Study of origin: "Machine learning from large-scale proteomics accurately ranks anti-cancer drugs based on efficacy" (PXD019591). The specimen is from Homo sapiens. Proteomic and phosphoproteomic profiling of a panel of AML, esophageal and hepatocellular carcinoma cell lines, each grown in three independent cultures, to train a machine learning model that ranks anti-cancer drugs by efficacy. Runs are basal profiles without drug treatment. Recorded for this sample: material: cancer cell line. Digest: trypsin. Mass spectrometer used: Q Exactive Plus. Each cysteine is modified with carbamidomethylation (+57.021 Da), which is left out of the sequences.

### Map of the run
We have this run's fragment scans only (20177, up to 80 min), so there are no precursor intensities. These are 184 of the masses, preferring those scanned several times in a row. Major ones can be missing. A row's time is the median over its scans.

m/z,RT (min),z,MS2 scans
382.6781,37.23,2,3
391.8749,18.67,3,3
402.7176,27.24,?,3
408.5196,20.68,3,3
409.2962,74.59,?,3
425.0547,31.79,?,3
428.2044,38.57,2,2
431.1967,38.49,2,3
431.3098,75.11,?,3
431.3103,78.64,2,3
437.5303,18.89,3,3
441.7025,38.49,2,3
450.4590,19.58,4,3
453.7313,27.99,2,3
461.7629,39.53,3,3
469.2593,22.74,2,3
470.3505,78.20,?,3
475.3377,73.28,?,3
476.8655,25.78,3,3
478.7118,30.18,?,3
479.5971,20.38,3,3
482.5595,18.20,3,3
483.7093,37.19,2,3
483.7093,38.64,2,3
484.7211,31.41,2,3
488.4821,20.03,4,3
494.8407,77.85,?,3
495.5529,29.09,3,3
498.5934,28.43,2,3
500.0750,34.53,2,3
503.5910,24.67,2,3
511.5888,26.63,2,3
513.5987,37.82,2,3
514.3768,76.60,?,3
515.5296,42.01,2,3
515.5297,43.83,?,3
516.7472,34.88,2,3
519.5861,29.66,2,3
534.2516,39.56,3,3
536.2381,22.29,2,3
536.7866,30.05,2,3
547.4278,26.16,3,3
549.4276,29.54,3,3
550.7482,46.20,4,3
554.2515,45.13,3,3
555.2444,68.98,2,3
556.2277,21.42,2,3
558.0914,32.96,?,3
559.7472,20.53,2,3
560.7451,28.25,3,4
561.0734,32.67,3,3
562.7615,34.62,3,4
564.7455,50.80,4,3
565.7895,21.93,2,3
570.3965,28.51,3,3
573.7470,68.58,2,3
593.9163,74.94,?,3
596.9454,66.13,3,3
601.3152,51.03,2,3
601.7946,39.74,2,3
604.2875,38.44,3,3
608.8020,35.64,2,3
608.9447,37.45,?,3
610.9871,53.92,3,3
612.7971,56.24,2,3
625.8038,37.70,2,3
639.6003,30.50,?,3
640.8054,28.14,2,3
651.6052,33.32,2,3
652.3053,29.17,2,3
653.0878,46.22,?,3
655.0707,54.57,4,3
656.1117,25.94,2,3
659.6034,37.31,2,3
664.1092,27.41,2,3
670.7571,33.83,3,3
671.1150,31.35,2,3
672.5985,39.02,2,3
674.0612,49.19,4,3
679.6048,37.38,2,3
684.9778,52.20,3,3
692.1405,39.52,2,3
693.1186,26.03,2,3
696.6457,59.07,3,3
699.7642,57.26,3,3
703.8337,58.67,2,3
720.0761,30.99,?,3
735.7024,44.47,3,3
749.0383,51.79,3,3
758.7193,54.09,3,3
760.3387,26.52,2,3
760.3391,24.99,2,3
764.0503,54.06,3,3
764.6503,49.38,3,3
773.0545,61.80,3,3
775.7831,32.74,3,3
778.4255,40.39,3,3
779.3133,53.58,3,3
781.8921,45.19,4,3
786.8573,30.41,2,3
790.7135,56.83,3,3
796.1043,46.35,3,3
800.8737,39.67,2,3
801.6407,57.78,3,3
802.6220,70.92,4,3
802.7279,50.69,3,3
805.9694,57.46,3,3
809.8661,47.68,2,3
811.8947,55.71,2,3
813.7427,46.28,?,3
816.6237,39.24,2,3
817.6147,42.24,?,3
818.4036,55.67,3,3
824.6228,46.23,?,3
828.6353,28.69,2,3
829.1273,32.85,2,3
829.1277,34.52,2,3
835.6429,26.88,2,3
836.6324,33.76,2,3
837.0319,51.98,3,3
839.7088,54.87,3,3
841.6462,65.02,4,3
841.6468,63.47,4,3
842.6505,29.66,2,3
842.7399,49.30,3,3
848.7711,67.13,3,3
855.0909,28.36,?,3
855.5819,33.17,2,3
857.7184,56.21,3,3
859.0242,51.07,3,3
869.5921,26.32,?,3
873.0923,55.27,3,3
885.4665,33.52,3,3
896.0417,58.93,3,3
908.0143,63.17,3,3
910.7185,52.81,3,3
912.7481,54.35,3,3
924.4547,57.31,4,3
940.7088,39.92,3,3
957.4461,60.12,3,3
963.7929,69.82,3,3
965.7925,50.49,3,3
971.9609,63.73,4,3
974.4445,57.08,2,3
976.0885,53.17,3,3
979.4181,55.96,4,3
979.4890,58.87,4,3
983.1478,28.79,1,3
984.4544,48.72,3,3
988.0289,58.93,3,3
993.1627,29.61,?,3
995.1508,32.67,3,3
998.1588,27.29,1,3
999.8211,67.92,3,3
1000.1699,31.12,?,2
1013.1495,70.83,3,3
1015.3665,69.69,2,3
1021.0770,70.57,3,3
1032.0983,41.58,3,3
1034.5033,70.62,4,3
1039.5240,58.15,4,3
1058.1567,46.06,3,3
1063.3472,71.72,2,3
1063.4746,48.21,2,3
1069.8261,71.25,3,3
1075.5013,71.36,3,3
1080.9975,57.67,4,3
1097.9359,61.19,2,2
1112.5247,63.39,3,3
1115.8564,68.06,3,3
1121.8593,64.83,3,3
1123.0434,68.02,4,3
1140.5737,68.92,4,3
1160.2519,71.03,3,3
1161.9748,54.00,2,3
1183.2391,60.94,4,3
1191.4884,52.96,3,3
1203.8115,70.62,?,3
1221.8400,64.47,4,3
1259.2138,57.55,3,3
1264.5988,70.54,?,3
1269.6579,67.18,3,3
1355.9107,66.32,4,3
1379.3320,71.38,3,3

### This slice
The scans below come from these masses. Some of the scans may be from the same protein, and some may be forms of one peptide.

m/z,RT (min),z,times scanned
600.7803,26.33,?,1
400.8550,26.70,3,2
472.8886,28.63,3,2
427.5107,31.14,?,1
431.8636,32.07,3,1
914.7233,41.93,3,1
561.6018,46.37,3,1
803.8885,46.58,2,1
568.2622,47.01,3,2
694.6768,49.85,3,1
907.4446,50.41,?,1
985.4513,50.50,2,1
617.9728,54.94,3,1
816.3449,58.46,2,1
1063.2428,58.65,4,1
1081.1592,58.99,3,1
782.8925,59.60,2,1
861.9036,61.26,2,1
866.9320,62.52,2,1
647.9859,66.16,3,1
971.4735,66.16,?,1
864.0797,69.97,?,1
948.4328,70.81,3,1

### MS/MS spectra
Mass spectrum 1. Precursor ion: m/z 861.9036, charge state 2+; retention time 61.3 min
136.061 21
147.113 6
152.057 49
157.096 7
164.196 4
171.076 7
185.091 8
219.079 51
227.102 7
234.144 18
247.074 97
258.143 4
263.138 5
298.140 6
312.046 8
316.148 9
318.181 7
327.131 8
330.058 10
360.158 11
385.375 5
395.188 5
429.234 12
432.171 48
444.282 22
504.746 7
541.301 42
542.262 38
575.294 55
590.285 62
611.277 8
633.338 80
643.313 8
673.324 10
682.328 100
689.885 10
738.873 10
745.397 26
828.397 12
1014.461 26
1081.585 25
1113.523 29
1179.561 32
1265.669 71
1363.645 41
What each peak is: y1 +K (147.113), y2 +S (234.144), y4 +PL (444.282), y5 +S[+79.9663] (611.277), y10 (1179.561), y10²⁺ (590.285), y12 +PS (1363.645), y12²⁺ (682.328), y13²⁺ +L (738.873), b2 +DM (247.074), b3 +L (360.158), y10-H3PO4 (1081.585), y10-H3PO4²⁺ (541.301), y12-H3PO4 (1265.669), y12-H3PO4²⁺ (633.338), y12-H2O²⁺ (673.324), y13-H3PO4²⁺ (689.885), a2 (219.079), PS-CO internal (157.096), PS internal (185.091), PE internal (227.102)
Putative peptide: DMLPSPEQTLS[+79.9663]PLSK, 98%

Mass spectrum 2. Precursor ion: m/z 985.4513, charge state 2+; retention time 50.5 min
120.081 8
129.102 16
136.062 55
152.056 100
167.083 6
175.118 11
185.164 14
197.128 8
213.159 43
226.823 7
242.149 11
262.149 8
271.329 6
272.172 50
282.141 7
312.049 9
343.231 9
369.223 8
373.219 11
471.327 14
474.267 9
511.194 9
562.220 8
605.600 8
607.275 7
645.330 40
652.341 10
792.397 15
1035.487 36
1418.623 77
What each peak is: y1 +R (175.118), y2 +P (272.172), y3 +T (373.219), y4 +T (474.267), y6 +GN (645.330), y7 +F (792.397), y9 +EN (1035.487), b2 +VL (213.159), y13-H3PO4 (1418.623), a2 (185.164), LQ internal (242.149), imm. F (120.081)
Putative peptide: VLLQAS[+79.9663]QDENFGNTTPR, 99%

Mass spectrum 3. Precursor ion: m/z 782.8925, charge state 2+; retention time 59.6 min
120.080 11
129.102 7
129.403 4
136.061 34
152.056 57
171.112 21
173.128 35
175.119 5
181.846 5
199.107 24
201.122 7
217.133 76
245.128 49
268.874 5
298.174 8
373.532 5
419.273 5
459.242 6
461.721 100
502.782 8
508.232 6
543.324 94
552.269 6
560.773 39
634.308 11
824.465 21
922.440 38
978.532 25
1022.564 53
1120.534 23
What each peak is: y1 +R (175.119), y5 (543.324), y8 +PTT[+79.9663] (922.440), y8²⁺ (461.721), y10 +PT (1120.534), y10²⁺ (560.773), y11²⁺ +F (634.308), b2 +SI (201.122), b3 +P (298.174), y8-H3PO4 (824.465), y10-H3PO4 (1022.564), a2 (173.128), PT-CO internal (171.112), PT internal (199.107), PF-CO internal (217.133), PF internal (245.128), imm. F (120.080)
Putative peptide: SIPFPTPTT[+79.9663]PLTGR, 70% or SIPFPTPT[+79.9663]TPLTGR, 15%

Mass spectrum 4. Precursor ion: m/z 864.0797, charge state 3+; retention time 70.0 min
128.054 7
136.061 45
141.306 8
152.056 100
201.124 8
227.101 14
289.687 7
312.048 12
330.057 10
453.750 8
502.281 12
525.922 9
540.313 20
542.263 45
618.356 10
What each peak is: y5 (540.313), y10²⁺ (542.263), b2 +TV (201.124)
Putative peptide: TVS[+79.9663]FSAIEVVPAPEPPPAT[+79.9663]PPQAK, 25% or TVSFS[+79.9663]AIEVVPAPEPPPAT[+79.9663]PPQAK, 20% or TVS[+79.9663]FS[+79.9663]AIEVVPAPEPPPATPPQAK, 10% or another sequence or form, 45%

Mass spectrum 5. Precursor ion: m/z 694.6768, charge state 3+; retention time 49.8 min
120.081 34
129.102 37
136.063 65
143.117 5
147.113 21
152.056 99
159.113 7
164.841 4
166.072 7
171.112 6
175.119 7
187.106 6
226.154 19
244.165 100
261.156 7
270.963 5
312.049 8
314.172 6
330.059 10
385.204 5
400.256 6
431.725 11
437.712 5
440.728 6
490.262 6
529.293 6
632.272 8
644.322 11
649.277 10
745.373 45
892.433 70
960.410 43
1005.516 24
What each peak is: y1 +K (147.113), y2 +P (244.165), y4 +GV (400.256), y5 +E (529.293), y6 +D (644.322), y7 +T (745.373), y8 +F (892.433), y9 +L (1005.516), y1-H2O (129.102), y2-H2O (226.154), y8-H2O²⁺ (437.712), b6-H2O (632.272), b10-H2O (960.410), b10-H3PO4²⁺ (440.728), b11-H3PO4²⁺ (490.262), VA-CO internal (143.117), SV-CO internal (159.113), VA internal (171.112), SV internal (187.106), LF internal (261.156), imm. F (120.081)
Putative peptide: KVAS[+79.9663]PSPSGSVLFTDEGVPK, 45% or KVASPS[+79.9663]PSGSVLFTDEGVPK, 40% or KVASPSPS[+79.9663]GSVLFTDEGVPK, 5% or another sequence or form, 10%

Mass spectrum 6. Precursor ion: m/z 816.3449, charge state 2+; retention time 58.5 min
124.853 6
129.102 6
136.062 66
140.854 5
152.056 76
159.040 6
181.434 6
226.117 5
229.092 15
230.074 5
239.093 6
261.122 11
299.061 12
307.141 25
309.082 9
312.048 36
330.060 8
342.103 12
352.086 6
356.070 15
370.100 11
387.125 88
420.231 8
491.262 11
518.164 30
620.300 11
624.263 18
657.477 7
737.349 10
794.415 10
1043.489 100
What each peak is: y2 +CK (307.141), y3 +L (420.231), y4 +A (491.262), y5 +E (620.300), y8 +PYY (1043.489), b1 +[+43.0058]-D (159.040), b3 +NN (387.125), b4 +M (518.164), y1-H2O (129.102), b3-NH3 (370.100), NN internal (229.092), PY internal (261.122), PYYEA internal (624.263), PYYEAL internal (737.349)
Putative peptide: [+43.0058]-DNNMAPYYEALCK, 80% or another sequence or form, 20%

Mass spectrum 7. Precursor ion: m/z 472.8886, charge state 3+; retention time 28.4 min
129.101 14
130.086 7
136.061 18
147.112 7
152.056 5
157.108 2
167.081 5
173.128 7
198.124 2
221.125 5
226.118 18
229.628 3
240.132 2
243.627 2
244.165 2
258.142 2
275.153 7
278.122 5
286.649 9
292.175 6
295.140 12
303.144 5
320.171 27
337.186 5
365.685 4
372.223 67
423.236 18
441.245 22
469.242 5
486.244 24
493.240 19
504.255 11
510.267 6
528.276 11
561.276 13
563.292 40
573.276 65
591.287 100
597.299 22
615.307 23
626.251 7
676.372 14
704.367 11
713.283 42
What each peak is: y1 +K (147.112), y3 +PQ (372.223), y5 +SS[+79.9663] (626.251), y6 +S (713.283), b2 +RY (320.171), b4 +PS (504.255), b5 +S (591.287), b6 +I (704.367), y1-H2O (129.101), y1-NH3 (130.086), y2-NH3 (258.142), y4-H3PO4 (441.245), y4-H3PO4²⁺ (221.125), y5-H3PO4 (528.276), y6-H3PO4 (615.307), b2-NH3 (303.144), b4-H2O (486.244), b4-H2O²⁺ (243.627), b5-H2O (573.276), a2 (292.175), a5 (563.292), a6 (676.372), PQ-CO internal (198.124), PQ internal (226.118)
Putative peptide: RYPSSISSS[+79.9663]PQK, 95%

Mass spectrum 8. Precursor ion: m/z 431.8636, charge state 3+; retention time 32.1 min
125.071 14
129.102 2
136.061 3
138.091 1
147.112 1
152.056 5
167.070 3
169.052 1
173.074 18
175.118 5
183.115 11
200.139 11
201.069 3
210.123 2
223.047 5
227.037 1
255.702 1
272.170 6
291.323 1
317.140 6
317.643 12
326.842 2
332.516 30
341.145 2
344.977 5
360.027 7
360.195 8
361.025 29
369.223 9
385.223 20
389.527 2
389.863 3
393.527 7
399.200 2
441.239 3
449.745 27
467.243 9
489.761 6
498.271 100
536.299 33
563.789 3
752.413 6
What each peak is: y1 +R (175.118), y2 +P (272.170), y6²⁺ (385.223), y7²⁺ +E (449.745), y8²⁺ +P (498.271), y8³⁺ (332.516), y9²⁺ +M (563.789), y6-NH3 (752.413), y8-NH3²⁺ (489.761), b2-H3PO4 (201.069), parent-H3PO4³⁺ (399.200), PEN internal (341.145)
Putative peptide: S[+79.9663]MPENLNRPR, 99%

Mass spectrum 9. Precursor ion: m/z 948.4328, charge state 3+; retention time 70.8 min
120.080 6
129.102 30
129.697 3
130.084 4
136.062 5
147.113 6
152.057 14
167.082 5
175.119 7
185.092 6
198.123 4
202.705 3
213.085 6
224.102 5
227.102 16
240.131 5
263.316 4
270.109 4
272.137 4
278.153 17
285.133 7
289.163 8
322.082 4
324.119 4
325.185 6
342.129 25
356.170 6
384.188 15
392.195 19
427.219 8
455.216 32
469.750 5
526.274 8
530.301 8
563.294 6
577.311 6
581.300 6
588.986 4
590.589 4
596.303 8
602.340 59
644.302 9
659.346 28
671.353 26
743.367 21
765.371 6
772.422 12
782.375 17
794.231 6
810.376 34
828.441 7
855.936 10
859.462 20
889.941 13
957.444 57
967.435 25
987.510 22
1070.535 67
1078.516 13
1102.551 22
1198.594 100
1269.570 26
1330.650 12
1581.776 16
What each peak is: y1 +K (147.113), y2 +M (278.153), y3 +N (392.195), y5 +PL (602.340), y8 +PTS[+79.9663] (967.435), b2 +[-17.0265]-QT (213.085), b3 +E (342.129), b4 +L (455.216), b7 +FAH (810.376), b8 +F (957.444), b9 +I (1070.535), b10 +Q (1198.594), b14 (1581.776), y1-H2O (129.102), y1-NH3 (130.084), y6-H3PO4 (671.353), b3-H2O (324.119), b14-H2O²⁺ (782.375), b16-H3PO4²⁺ (889.941), a2 (185.092), a4 (427.219), HF internal (285.133), PLN internal (325.185), FAH internal (356.170), QPSA internal (384.188), HFIQ internal (526.274), imm. F (120.080)
Putative peptide: [-17.0265]-QTELFAHFIQPSAQKS[+79.9663]PTS[+79.9663]PLNMK, 95%

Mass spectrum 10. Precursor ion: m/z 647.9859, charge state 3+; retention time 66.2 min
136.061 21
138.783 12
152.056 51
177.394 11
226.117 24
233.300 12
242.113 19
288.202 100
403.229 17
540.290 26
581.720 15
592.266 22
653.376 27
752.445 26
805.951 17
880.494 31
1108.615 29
What each peak is: y2 +LR (288.202), y3 +D (403.229), y4 +H (540.290), y5 +L (653.376), y6 +V (752.445), y7 +Q (880.494), y9 +DI (1108.615), b2 +[+42.0106]-AQ (242.113), PQ internal (226.117)
Putative peptide: [+42.0106]-AQSS[+79.9663]PQLDIQVLHDLR, 80% or [+42.0106]-AQS[+79.9663]SPQLDIQVLHDLR, 15%

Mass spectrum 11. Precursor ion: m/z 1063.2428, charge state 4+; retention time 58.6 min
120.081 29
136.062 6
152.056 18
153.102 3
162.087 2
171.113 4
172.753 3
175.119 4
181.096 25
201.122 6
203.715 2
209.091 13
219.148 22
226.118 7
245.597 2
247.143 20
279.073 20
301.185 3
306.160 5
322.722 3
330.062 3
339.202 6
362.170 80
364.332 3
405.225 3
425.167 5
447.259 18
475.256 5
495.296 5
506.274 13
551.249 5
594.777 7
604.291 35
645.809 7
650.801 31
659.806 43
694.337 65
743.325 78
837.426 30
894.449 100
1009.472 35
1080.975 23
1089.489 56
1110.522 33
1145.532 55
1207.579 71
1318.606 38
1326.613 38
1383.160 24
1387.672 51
What each peak is: y1 +R (175.119), y2 +M (306.160), y3 +V (405.225), y4 +T (506.274), y7 +PSF (837.426), y8 +G (894.449), y9 +D (1009.472), y10 +T (1110.522), y11 +P (1207.579), y11²⁺ (604.291), y13²⁺ +PT[+79.9663] (743.325), b2 +FV (247.143), b3 +D (362.170), b4 +I (475.256), b24²⁺ (1326.613), b25²⁺ +I (1383.160), y12-H3PO4²⁺ (645.809), y13-H3PO4 (1387.672), y13-H3PO4²⁺ (694.337), a2 (219.148), a4 (447.259), LG internal (171.113), TV internal (201.122), PQ internal (226.118), PT[+79.9663] internal (279.073), IPQ internal (339.202), imm. F (120.081)
Putative peptide: FVDIPQLGVSDKENNSAHNEQNSQIPT[+79.9663]PTDGPSFTVMR, 90%

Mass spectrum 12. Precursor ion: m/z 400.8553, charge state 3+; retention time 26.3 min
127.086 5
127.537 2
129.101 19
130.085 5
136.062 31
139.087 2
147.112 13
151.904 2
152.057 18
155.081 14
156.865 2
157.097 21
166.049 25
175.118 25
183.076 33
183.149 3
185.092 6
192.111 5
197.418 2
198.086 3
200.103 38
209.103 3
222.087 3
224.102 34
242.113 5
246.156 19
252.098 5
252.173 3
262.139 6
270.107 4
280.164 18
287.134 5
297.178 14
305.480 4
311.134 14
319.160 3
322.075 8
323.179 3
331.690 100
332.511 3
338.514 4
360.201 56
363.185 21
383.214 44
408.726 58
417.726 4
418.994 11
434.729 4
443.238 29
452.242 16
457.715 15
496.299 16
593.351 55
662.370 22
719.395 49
What each peak is: y1 +R (175.118), y2 +A (246.156), y3 +H (383.214), y3²⁺ (192.111), y4 +L (496.299), y5 +P (593.351), y5²⁺ (297.178), y8²⁺ +PGS[+79.9663] (457.715), y8³⁺ (305.480), b2 +AQ (200.103), b3 +S (287.134), y6-H3PO4 (662.370), y6-H3PO4²⁺ (331.690), y7-H3PO4 (719.395), y7-H3PO4²⁺ (360.201), y8-H3PO4²⁺ (408.726), y9-H3PO4²⁺ (452.242), b2-NH3 (183.076), b3-NH3 (270.107), PG-CO internal (127.086), PG internal (155.081), SP-CO internal (157.097), SP internal (185.092), HA internal (209.103), SPG-H2O internal (224.102), SPG internal (242.113)
Putative peptide: AQSPGS[+79.9663]PLHAR, 99%

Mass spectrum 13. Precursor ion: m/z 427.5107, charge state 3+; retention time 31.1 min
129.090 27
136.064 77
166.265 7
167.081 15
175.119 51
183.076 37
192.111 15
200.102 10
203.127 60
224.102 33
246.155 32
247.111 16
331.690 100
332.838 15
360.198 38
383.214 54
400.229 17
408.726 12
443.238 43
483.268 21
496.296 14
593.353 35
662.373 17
Against scan 12, this peptide measures about 79.97 Da heavier. Recurring here: that scan's b2, y1, y2, y3, y3²⁺, y4 and y5.
What each peak is: y1 +R (175.119), y2 +A (246.155), y3 +H (383.214), y3²⁺ (192.111), y4 +L (496.296), y5 +P (593.353), b2 +AQ (200.102), y6-H3PO4 (662.373), y6-H3PO4²⁺ (331.690), y7-H3PO4²⁺ (360.198), y8-H3PO4²⁺ (408.726), b2-NH3 (183.076)
Putative peptide: AQS[+79.9663]PGS[+79.9663]PLHAR, 99%

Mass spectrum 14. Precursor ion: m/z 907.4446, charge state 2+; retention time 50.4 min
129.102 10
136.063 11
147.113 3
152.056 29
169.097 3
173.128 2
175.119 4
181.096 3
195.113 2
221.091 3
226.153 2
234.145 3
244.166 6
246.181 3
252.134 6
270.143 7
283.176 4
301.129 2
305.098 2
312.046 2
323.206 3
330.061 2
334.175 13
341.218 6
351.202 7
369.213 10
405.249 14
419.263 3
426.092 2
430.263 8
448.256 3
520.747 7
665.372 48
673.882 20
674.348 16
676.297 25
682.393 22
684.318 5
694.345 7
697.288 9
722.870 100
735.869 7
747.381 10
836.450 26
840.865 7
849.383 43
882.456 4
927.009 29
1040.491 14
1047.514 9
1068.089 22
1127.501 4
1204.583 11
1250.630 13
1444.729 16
What each peak is: y1 +K (147.113), y2 +P (244.166), y6 (697.288), y11 (1204.583), y12²⁺ +Y (684.318), b2 +YG (221.091), b3 +L (334.175), b6 +IYH (747.381), y1-H2O (129.102), y2-H2O (226.153)
Putative peptide: YGLIYHASLVGQTS[+79.9663]PK, 70% or YGLIYHASLVGQT[+79.9663]SPK, 15% or another sequence or form, 15%

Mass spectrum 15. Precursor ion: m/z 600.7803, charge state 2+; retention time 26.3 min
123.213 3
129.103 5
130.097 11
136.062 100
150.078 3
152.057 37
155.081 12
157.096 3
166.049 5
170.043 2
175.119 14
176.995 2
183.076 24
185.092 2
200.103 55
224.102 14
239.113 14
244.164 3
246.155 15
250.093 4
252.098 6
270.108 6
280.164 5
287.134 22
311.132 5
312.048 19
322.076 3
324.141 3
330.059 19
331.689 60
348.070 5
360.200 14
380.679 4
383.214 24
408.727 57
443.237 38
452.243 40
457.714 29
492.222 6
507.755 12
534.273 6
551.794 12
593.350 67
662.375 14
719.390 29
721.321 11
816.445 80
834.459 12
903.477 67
Same neutral mass as scan 12, in a different charge state and at about the same time. The peaks in common include scan 12's b2, b3, y1, y2, y3, y5 and y8²⁺.
What each peak is: y1 +R (175.119), y2 +A (246.155), y3 +H (383.214), y5 +PL (593.350), y6²⁺ +S[+79.9663] (380.679), y8²⁺ +PG (457.714), b2 +AQ (200.103), b3 +S (287.134), y6-H3PO4 (662.375), y6-H3PO4²⁺ (331.689), y7-H3PO4 (719.390), y7-H3PO4²⁺ (360.200), y8-H3PO4 (816.445), y8-H3PO4²⁺ (408.727), y9-H3PO4 (903.477), y9-H3PO4²⁺ (452.243), y9-H2O²⁺ (492.222), b2-NH3 (183.076), b3-NH3 (270.108), parent-H3PO4²⁺ (551.794), PG internal (155.081), SP-CO internal (157.096), SP internal (185.092), PGS[+79.9663] internal (322.076)
Putative peptide: AQSPGS[+79.9663]PLHAR, 99%

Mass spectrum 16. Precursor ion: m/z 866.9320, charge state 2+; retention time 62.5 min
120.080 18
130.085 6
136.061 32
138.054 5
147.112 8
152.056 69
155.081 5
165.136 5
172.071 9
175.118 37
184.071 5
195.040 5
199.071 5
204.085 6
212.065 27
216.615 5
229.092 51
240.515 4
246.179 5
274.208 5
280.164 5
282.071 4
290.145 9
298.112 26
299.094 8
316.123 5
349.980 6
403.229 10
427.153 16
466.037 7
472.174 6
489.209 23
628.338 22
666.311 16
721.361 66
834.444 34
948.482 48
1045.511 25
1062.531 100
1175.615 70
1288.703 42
What each peak is: y1 +R (175.118), y2 +N[+0.9840] (290.145), y3 +I (403.229), y6 +GNF (721.361), y7 +L (834.444), y8 +N (948.482), y9 +N (1062.531), y10 +L (1175.615), y11 +L (1288.703), b2 +NN (229.092), b3 +S (316.123), y9-NH3 (1045.511), b2-NH3 (212.065), b3-H2O (298.112), b3-NH3 (299.094), b4-H2O (427.153), GN internal (172.071), imm. F (120.080)
Putative peptide: NNSELLNNLGNFIN[+0.9840]R, 99%

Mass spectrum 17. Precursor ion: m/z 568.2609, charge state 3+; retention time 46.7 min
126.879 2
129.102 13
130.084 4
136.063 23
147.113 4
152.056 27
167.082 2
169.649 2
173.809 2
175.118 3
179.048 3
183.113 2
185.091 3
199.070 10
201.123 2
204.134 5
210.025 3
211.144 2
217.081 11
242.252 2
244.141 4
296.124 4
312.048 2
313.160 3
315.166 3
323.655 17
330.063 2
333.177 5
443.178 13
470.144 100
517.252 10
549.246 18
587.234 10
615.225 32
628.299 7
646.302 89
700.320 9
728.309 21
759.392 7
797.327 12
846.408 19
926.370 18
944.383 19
What each peak is: y1 +K (147.113), y2 +G (204.134), y3 +E (333.177), y5 +SE (549.246), y6 +P (646.302), y6²⁺ (323.655), y7 +L (759.392), b2 +RS (244.141), b5 +S[+79.9663]GF (615.225), b6 +I (728.309), b8 +SE (944.383), y1-H2O (129.102), y1-NH3 (130.084), y3-H2O (315.166), y6-H2O (628.299), b3-H3PO4 (313.160), b5-H3PO4 (517.252), b7-H2O (797.327), b8-H3PO4 (846.408), b8-H2O (926.370), a5 (587.234), a6 (700.320), PS-H2O internal (167.082), IS-H2O internal (183.113), PS internal (185.091), SE-H2O internal (199.070), IS internal (201.123), LP internal (211.144), SE internal (217.081), PSEE internal (443.178)
Putative peptide: RSS[+79.9663]GFISELPSEEGK, 90% or RS[+79.9663]SGFISELPSEEGK, 10%

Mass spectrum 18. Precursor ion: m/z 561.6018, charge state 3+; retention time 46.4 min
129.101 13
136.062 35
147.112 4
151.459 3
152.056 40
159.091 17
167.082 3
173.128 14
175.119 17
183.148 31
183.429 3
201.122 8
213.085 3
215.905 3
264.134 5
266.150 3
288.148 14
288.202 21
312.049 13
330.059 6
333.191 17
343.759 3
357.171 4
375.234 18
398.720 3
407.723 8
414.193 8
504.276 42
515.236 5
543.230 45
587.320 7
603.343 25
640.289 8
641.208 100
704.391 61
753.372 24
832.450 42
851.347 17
What each peak is: y1 +R (175.119), y2 +I (288.202), y3 +S (375.234), y4 +E (504.276), y5 +V (603.343), y6 +T (704.391), y7 +Q (832.450), b2 +RM (288.148), b5 +S[+79.9663]GE (641.208), b7 +PI (851.347), y7-H2O²⁺ (407.723), b3-H3PO4 (357.171), b4-H3PO4 (414.193), b5-H3PO4 (543.230), b6-H3PO4 (640.289), b7-H3PO4 (753.372), TV-CO internal (173.128), TV internal (201.122)
Putative peptide: RMS[+79.9663]GEPIQTVESIR, 99%

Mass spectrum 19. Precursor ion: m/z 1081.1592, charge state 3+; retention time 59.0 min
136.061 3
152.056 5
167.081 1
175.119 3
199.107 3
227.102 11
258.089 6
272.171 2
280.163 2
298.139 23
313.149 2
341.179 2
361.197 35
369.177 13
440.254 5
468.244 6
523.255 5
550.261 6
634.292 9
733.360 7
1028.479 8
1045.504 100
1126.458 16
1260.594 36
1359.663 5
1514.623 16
What each peak is: y1 +R (175.119), y2 +W (361.197), y5 +ASD (634.292), y6 +V (733.360), y10 (1045.504), y10²⁺ (523.255), y12 +SQ (1260.594), y13 +V (1359.663), b2 +TP (199.107), b14 (1514.623), y10-NH3 (1028.479), b6-H3PO4 (550.261), b11-H2O (1126.458), PE internal (227.102), PC internal (258.089), PEA internal (298.139), PNT internal (313.149), PEAA internal (369.177), PEAAV internal (468.244)
Putative peptide: TPQPGS[+79.9663]PSPNTPCLPEAAVSQPGSAVASDWR, 45% or TPQPGSPS[+79.9663]PNTPCLPEAAVSQPGSAVASDWR, 30% or TPQPGSPSPNT[+79.9663]PCLPEAAVSQPGSAVASDWR, 10% or another sequence or form, 15%

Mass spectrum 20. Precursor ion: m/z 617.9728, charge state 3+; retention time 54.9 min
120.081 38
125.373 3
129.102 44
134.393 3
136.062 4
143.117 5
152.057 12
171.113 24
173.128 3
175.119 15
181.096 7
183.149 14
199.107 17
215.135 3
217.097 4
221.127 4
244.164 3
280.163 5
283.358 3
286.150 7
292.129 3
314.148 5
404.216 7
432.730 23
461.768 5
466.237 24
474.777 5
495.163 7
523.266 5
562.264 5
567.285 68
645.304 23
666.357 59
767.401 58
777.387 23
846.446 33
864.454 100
What each peak is: y1 +R (175.119), y3 +YQ (466.237), y4 +T (567.285), y5 +V (666.357), y6 +T (767.401), y7 +P (864.454), y7²⁺ (432.730), b5²⁺ (280.163), y2-NH3 (286.150), y7-H2O (846.446), TP-CO internal (171.113), TP-H2O internal (181.096), TP internal (199.107), YQ internal (292.129), imm. F (120.081)
Putative peptide: KVPSFT[+79.9663]FTPTVTYQR, 40% or KVPSFTFT[+79.9663]PTVTYQR, 35% or KVPS[+79.9663]FTFTPTVTYQR, 25%

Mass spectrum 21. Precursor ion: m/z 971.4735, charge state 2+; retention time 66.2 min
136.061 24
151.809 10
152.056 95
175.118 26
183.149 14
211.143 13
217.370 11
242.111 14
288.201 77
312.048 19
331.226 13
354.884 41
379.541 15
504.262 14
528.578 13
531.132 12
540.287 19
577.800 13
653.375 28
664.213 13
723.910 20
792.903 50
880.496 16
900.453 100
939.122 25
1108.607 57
What each peak is: y1 +R (175.118), y2 +L (288.201), y4 +HD (540.287), y5 +L (653.375), y7 +QV (880.496), y9 +DI (1108.607), y12²⁺ +PQL (723.910), b2 +[+42.0106]-AQ (242.111)
Putative peptide: [+42.0106]-AQSS[+79.9663]PQLDIQVLHDLR, 70% or [+42.0106]-AQS[+79.9663]SPQLDIQVLHDLR, 25%

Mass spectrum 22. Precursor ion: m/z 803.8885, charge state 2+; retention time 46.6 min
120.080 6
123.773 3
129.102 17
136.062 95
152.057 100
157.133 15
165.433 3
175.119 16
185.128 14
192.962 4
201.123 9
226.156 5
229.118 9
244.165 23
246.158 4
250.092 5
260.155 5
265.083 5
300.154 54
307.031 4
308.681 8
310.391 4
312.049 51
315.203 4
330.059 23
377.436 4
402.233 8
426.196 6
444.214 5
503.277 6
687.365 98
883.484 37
What each peak is: y2 +PK (244.165), y3 +A (315.203), y5 +ST (503.277), y7 +PS (687.365), y9 +PV (883.484), b2 +AL (185.128), b3 +D (300.154), y1-H2O (129.102), y2-H2O (226.156), a2 (157.133)
Putative peptide: ALDLGSS[+79.9663]PVPSSTAPK, 60% or ALDLGS[+79.9663]SPVPSSTAPK, 30%

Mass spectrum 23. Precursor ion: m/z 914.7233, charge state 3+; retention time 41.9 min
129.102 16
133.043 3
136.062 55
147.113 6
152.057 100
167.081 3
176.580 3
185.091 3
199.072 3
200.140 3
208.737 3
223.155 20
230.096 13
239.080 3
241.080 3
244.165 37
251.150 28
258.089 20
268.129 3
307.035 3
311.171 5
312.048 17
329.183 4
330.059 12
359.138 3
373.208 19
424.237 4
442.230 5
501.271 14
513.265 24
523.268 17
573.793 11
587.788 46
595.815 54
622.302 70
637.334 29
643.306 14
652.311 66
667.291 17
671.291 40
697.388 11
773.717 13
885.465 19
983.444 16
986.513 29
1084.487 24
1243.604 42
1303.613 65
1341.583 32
What each peak is: y1 +K (147.113), y3 +PE (373.208), y9 (983.444), y10 +T (1084.487), y12 +PC (1341.583), y12²⁺ (671.291), b2 +HI (251.150), b5 +KEE (637.334), b7²⁺ +PL (424.237), y1-H2O (129.102), y4-H3PO4 (442.230), y5-H3PO4 (513.265), y7-H3PO4 (697.388), y9-H3PO4 (885.465), y10-H3PO4 (986.513), y12-H3PO4 (1243.604), y12-H3PO4²⁺ (622.302), b9-H3PO4²⁺ (523.268), b10-H3PO4²⁺ (587.788), b11-H3PO4 (1303.613), b11-H3PO4²⁺ (652.311), a2 (223.155), PC-CO internal (230.096), PC internal (258.089), PCT internal (359.138), imm. C(cam) (133.043)
Putative peptide: HIKEEPLS[+79.9663]EEEPCTSTAIAS[+79.9663]PEK, 99%

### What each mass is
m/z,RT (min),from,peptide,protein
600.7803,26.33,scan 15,AQSPGS[+79.9663]PLHAR,SHROOM2
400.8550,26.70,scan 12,AQSPGS[+79.9663]PLHAR,SHROOM2
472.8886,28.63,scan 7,RYPSSISSS[+79.9663]PQK,UBAP2L
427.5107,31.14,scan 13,AQS[+79.9663]PGS[+79.9663]PLHAR,SHROOM2
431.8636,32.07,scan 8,S[+79.9663]MPENLNRPR,CDC25C
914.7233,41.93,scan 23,HIKEEPLS[+79.9663]EEEPCTSTAIAS[+79.9663]PEK,NOP58
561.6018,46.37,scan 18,RMS[+79.9663]GEPIQTVESIR,RPRD2
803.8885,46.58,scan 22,ALDLGSS[+79.9663]PVPSSTAPK (site uncertain),RBSN
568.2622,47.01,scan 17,RSS[+79.9663]GFISELPSEEGK (site uncertain),CARMIL1
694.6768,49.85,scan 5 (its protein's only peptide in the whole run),KVAS[+79.9663]PSPSGSVLFTDEGVPK (site uncertain),NDUFV3 (rests on one peptide)
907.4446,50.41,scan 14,YGLIYHASLVGQTS[+79.9663]PK (site uncertain),NOP58
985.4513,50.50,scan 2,VLLQAS[+79.9663]QDENFGNTTPR,NUP107
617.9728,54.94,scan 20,KVPSFT[+79.9663]FTPTVTYQR (site uncertain),ROBO1
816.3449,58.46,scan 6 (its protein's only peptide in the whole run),[+43.0058]-DNNMAPYYEALCK (uncertain),"PSMD6, if the peptide is right (rests on one peptide)"
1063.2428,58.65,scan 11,FVDIPQLGVSDKENNSAHNEQNSQIPT[+79.9663]PTDGPSFTVMR,COBLL1
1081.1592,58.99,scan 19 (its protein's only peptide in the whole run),TPQPGS[+79.9663]PSPNTPCLPEAAVSQPGSAVASDWR (site uncertain),TELO2 (rests on one peptide)
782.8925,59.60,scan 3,SIPFPTPTT[+79.9663]PLTGR (site uncertain),UBAP2L
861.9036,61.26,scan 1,DMLPSPEQTLS[+79.9663]PLSK,COBLL1
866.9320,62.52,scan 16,NNSELLNNLGNFIN[+0.9840]R,MARS1
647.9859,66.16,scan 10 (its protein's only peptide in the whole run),[+42.0106]-AQSS[+79.9663]PQLDIQVLHDLR (site uncertain),TAB3 (rests on one peptide)
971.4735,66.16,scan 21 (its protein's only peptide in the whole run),[+42.0106]-AQSS[+79.9663]PQLDIQVLHDLR (site uncertain),TAB3 (rests on one peptide)
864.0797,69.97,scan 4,TVS[+79.9663]FSAIEVVPAPEPPPAT[+79.9663]PPQAK (only a guess),"SETD1A, if the peptide is right"
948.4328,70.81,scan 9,[-17.0265]-QTELFAHFIQPSAQKS[+79.9663]PTS[+79.9663]PLNMK,SMARCA1

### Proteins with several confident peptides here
- Scans 1 and 11: 2 peptides of Cordon-bleu protein-like 1 (COBLL1, Q53SF7). These scans cover residues 907-921 and 1030-1067 of its 1128 residues.
- Scans 3 and 7: 2 peptides of Ubiquitin-associated protein 2-like (UBAP2L, Q14157). These scans cover residues 601-612 and 836-849 of its 1087 residues.
- Scans 14 and 23: 2 peptides of Nucleolar protein 58 (NOP58, Q9Y2X3). These scans cover residues 338-353 and 495-517 of its 529 residues.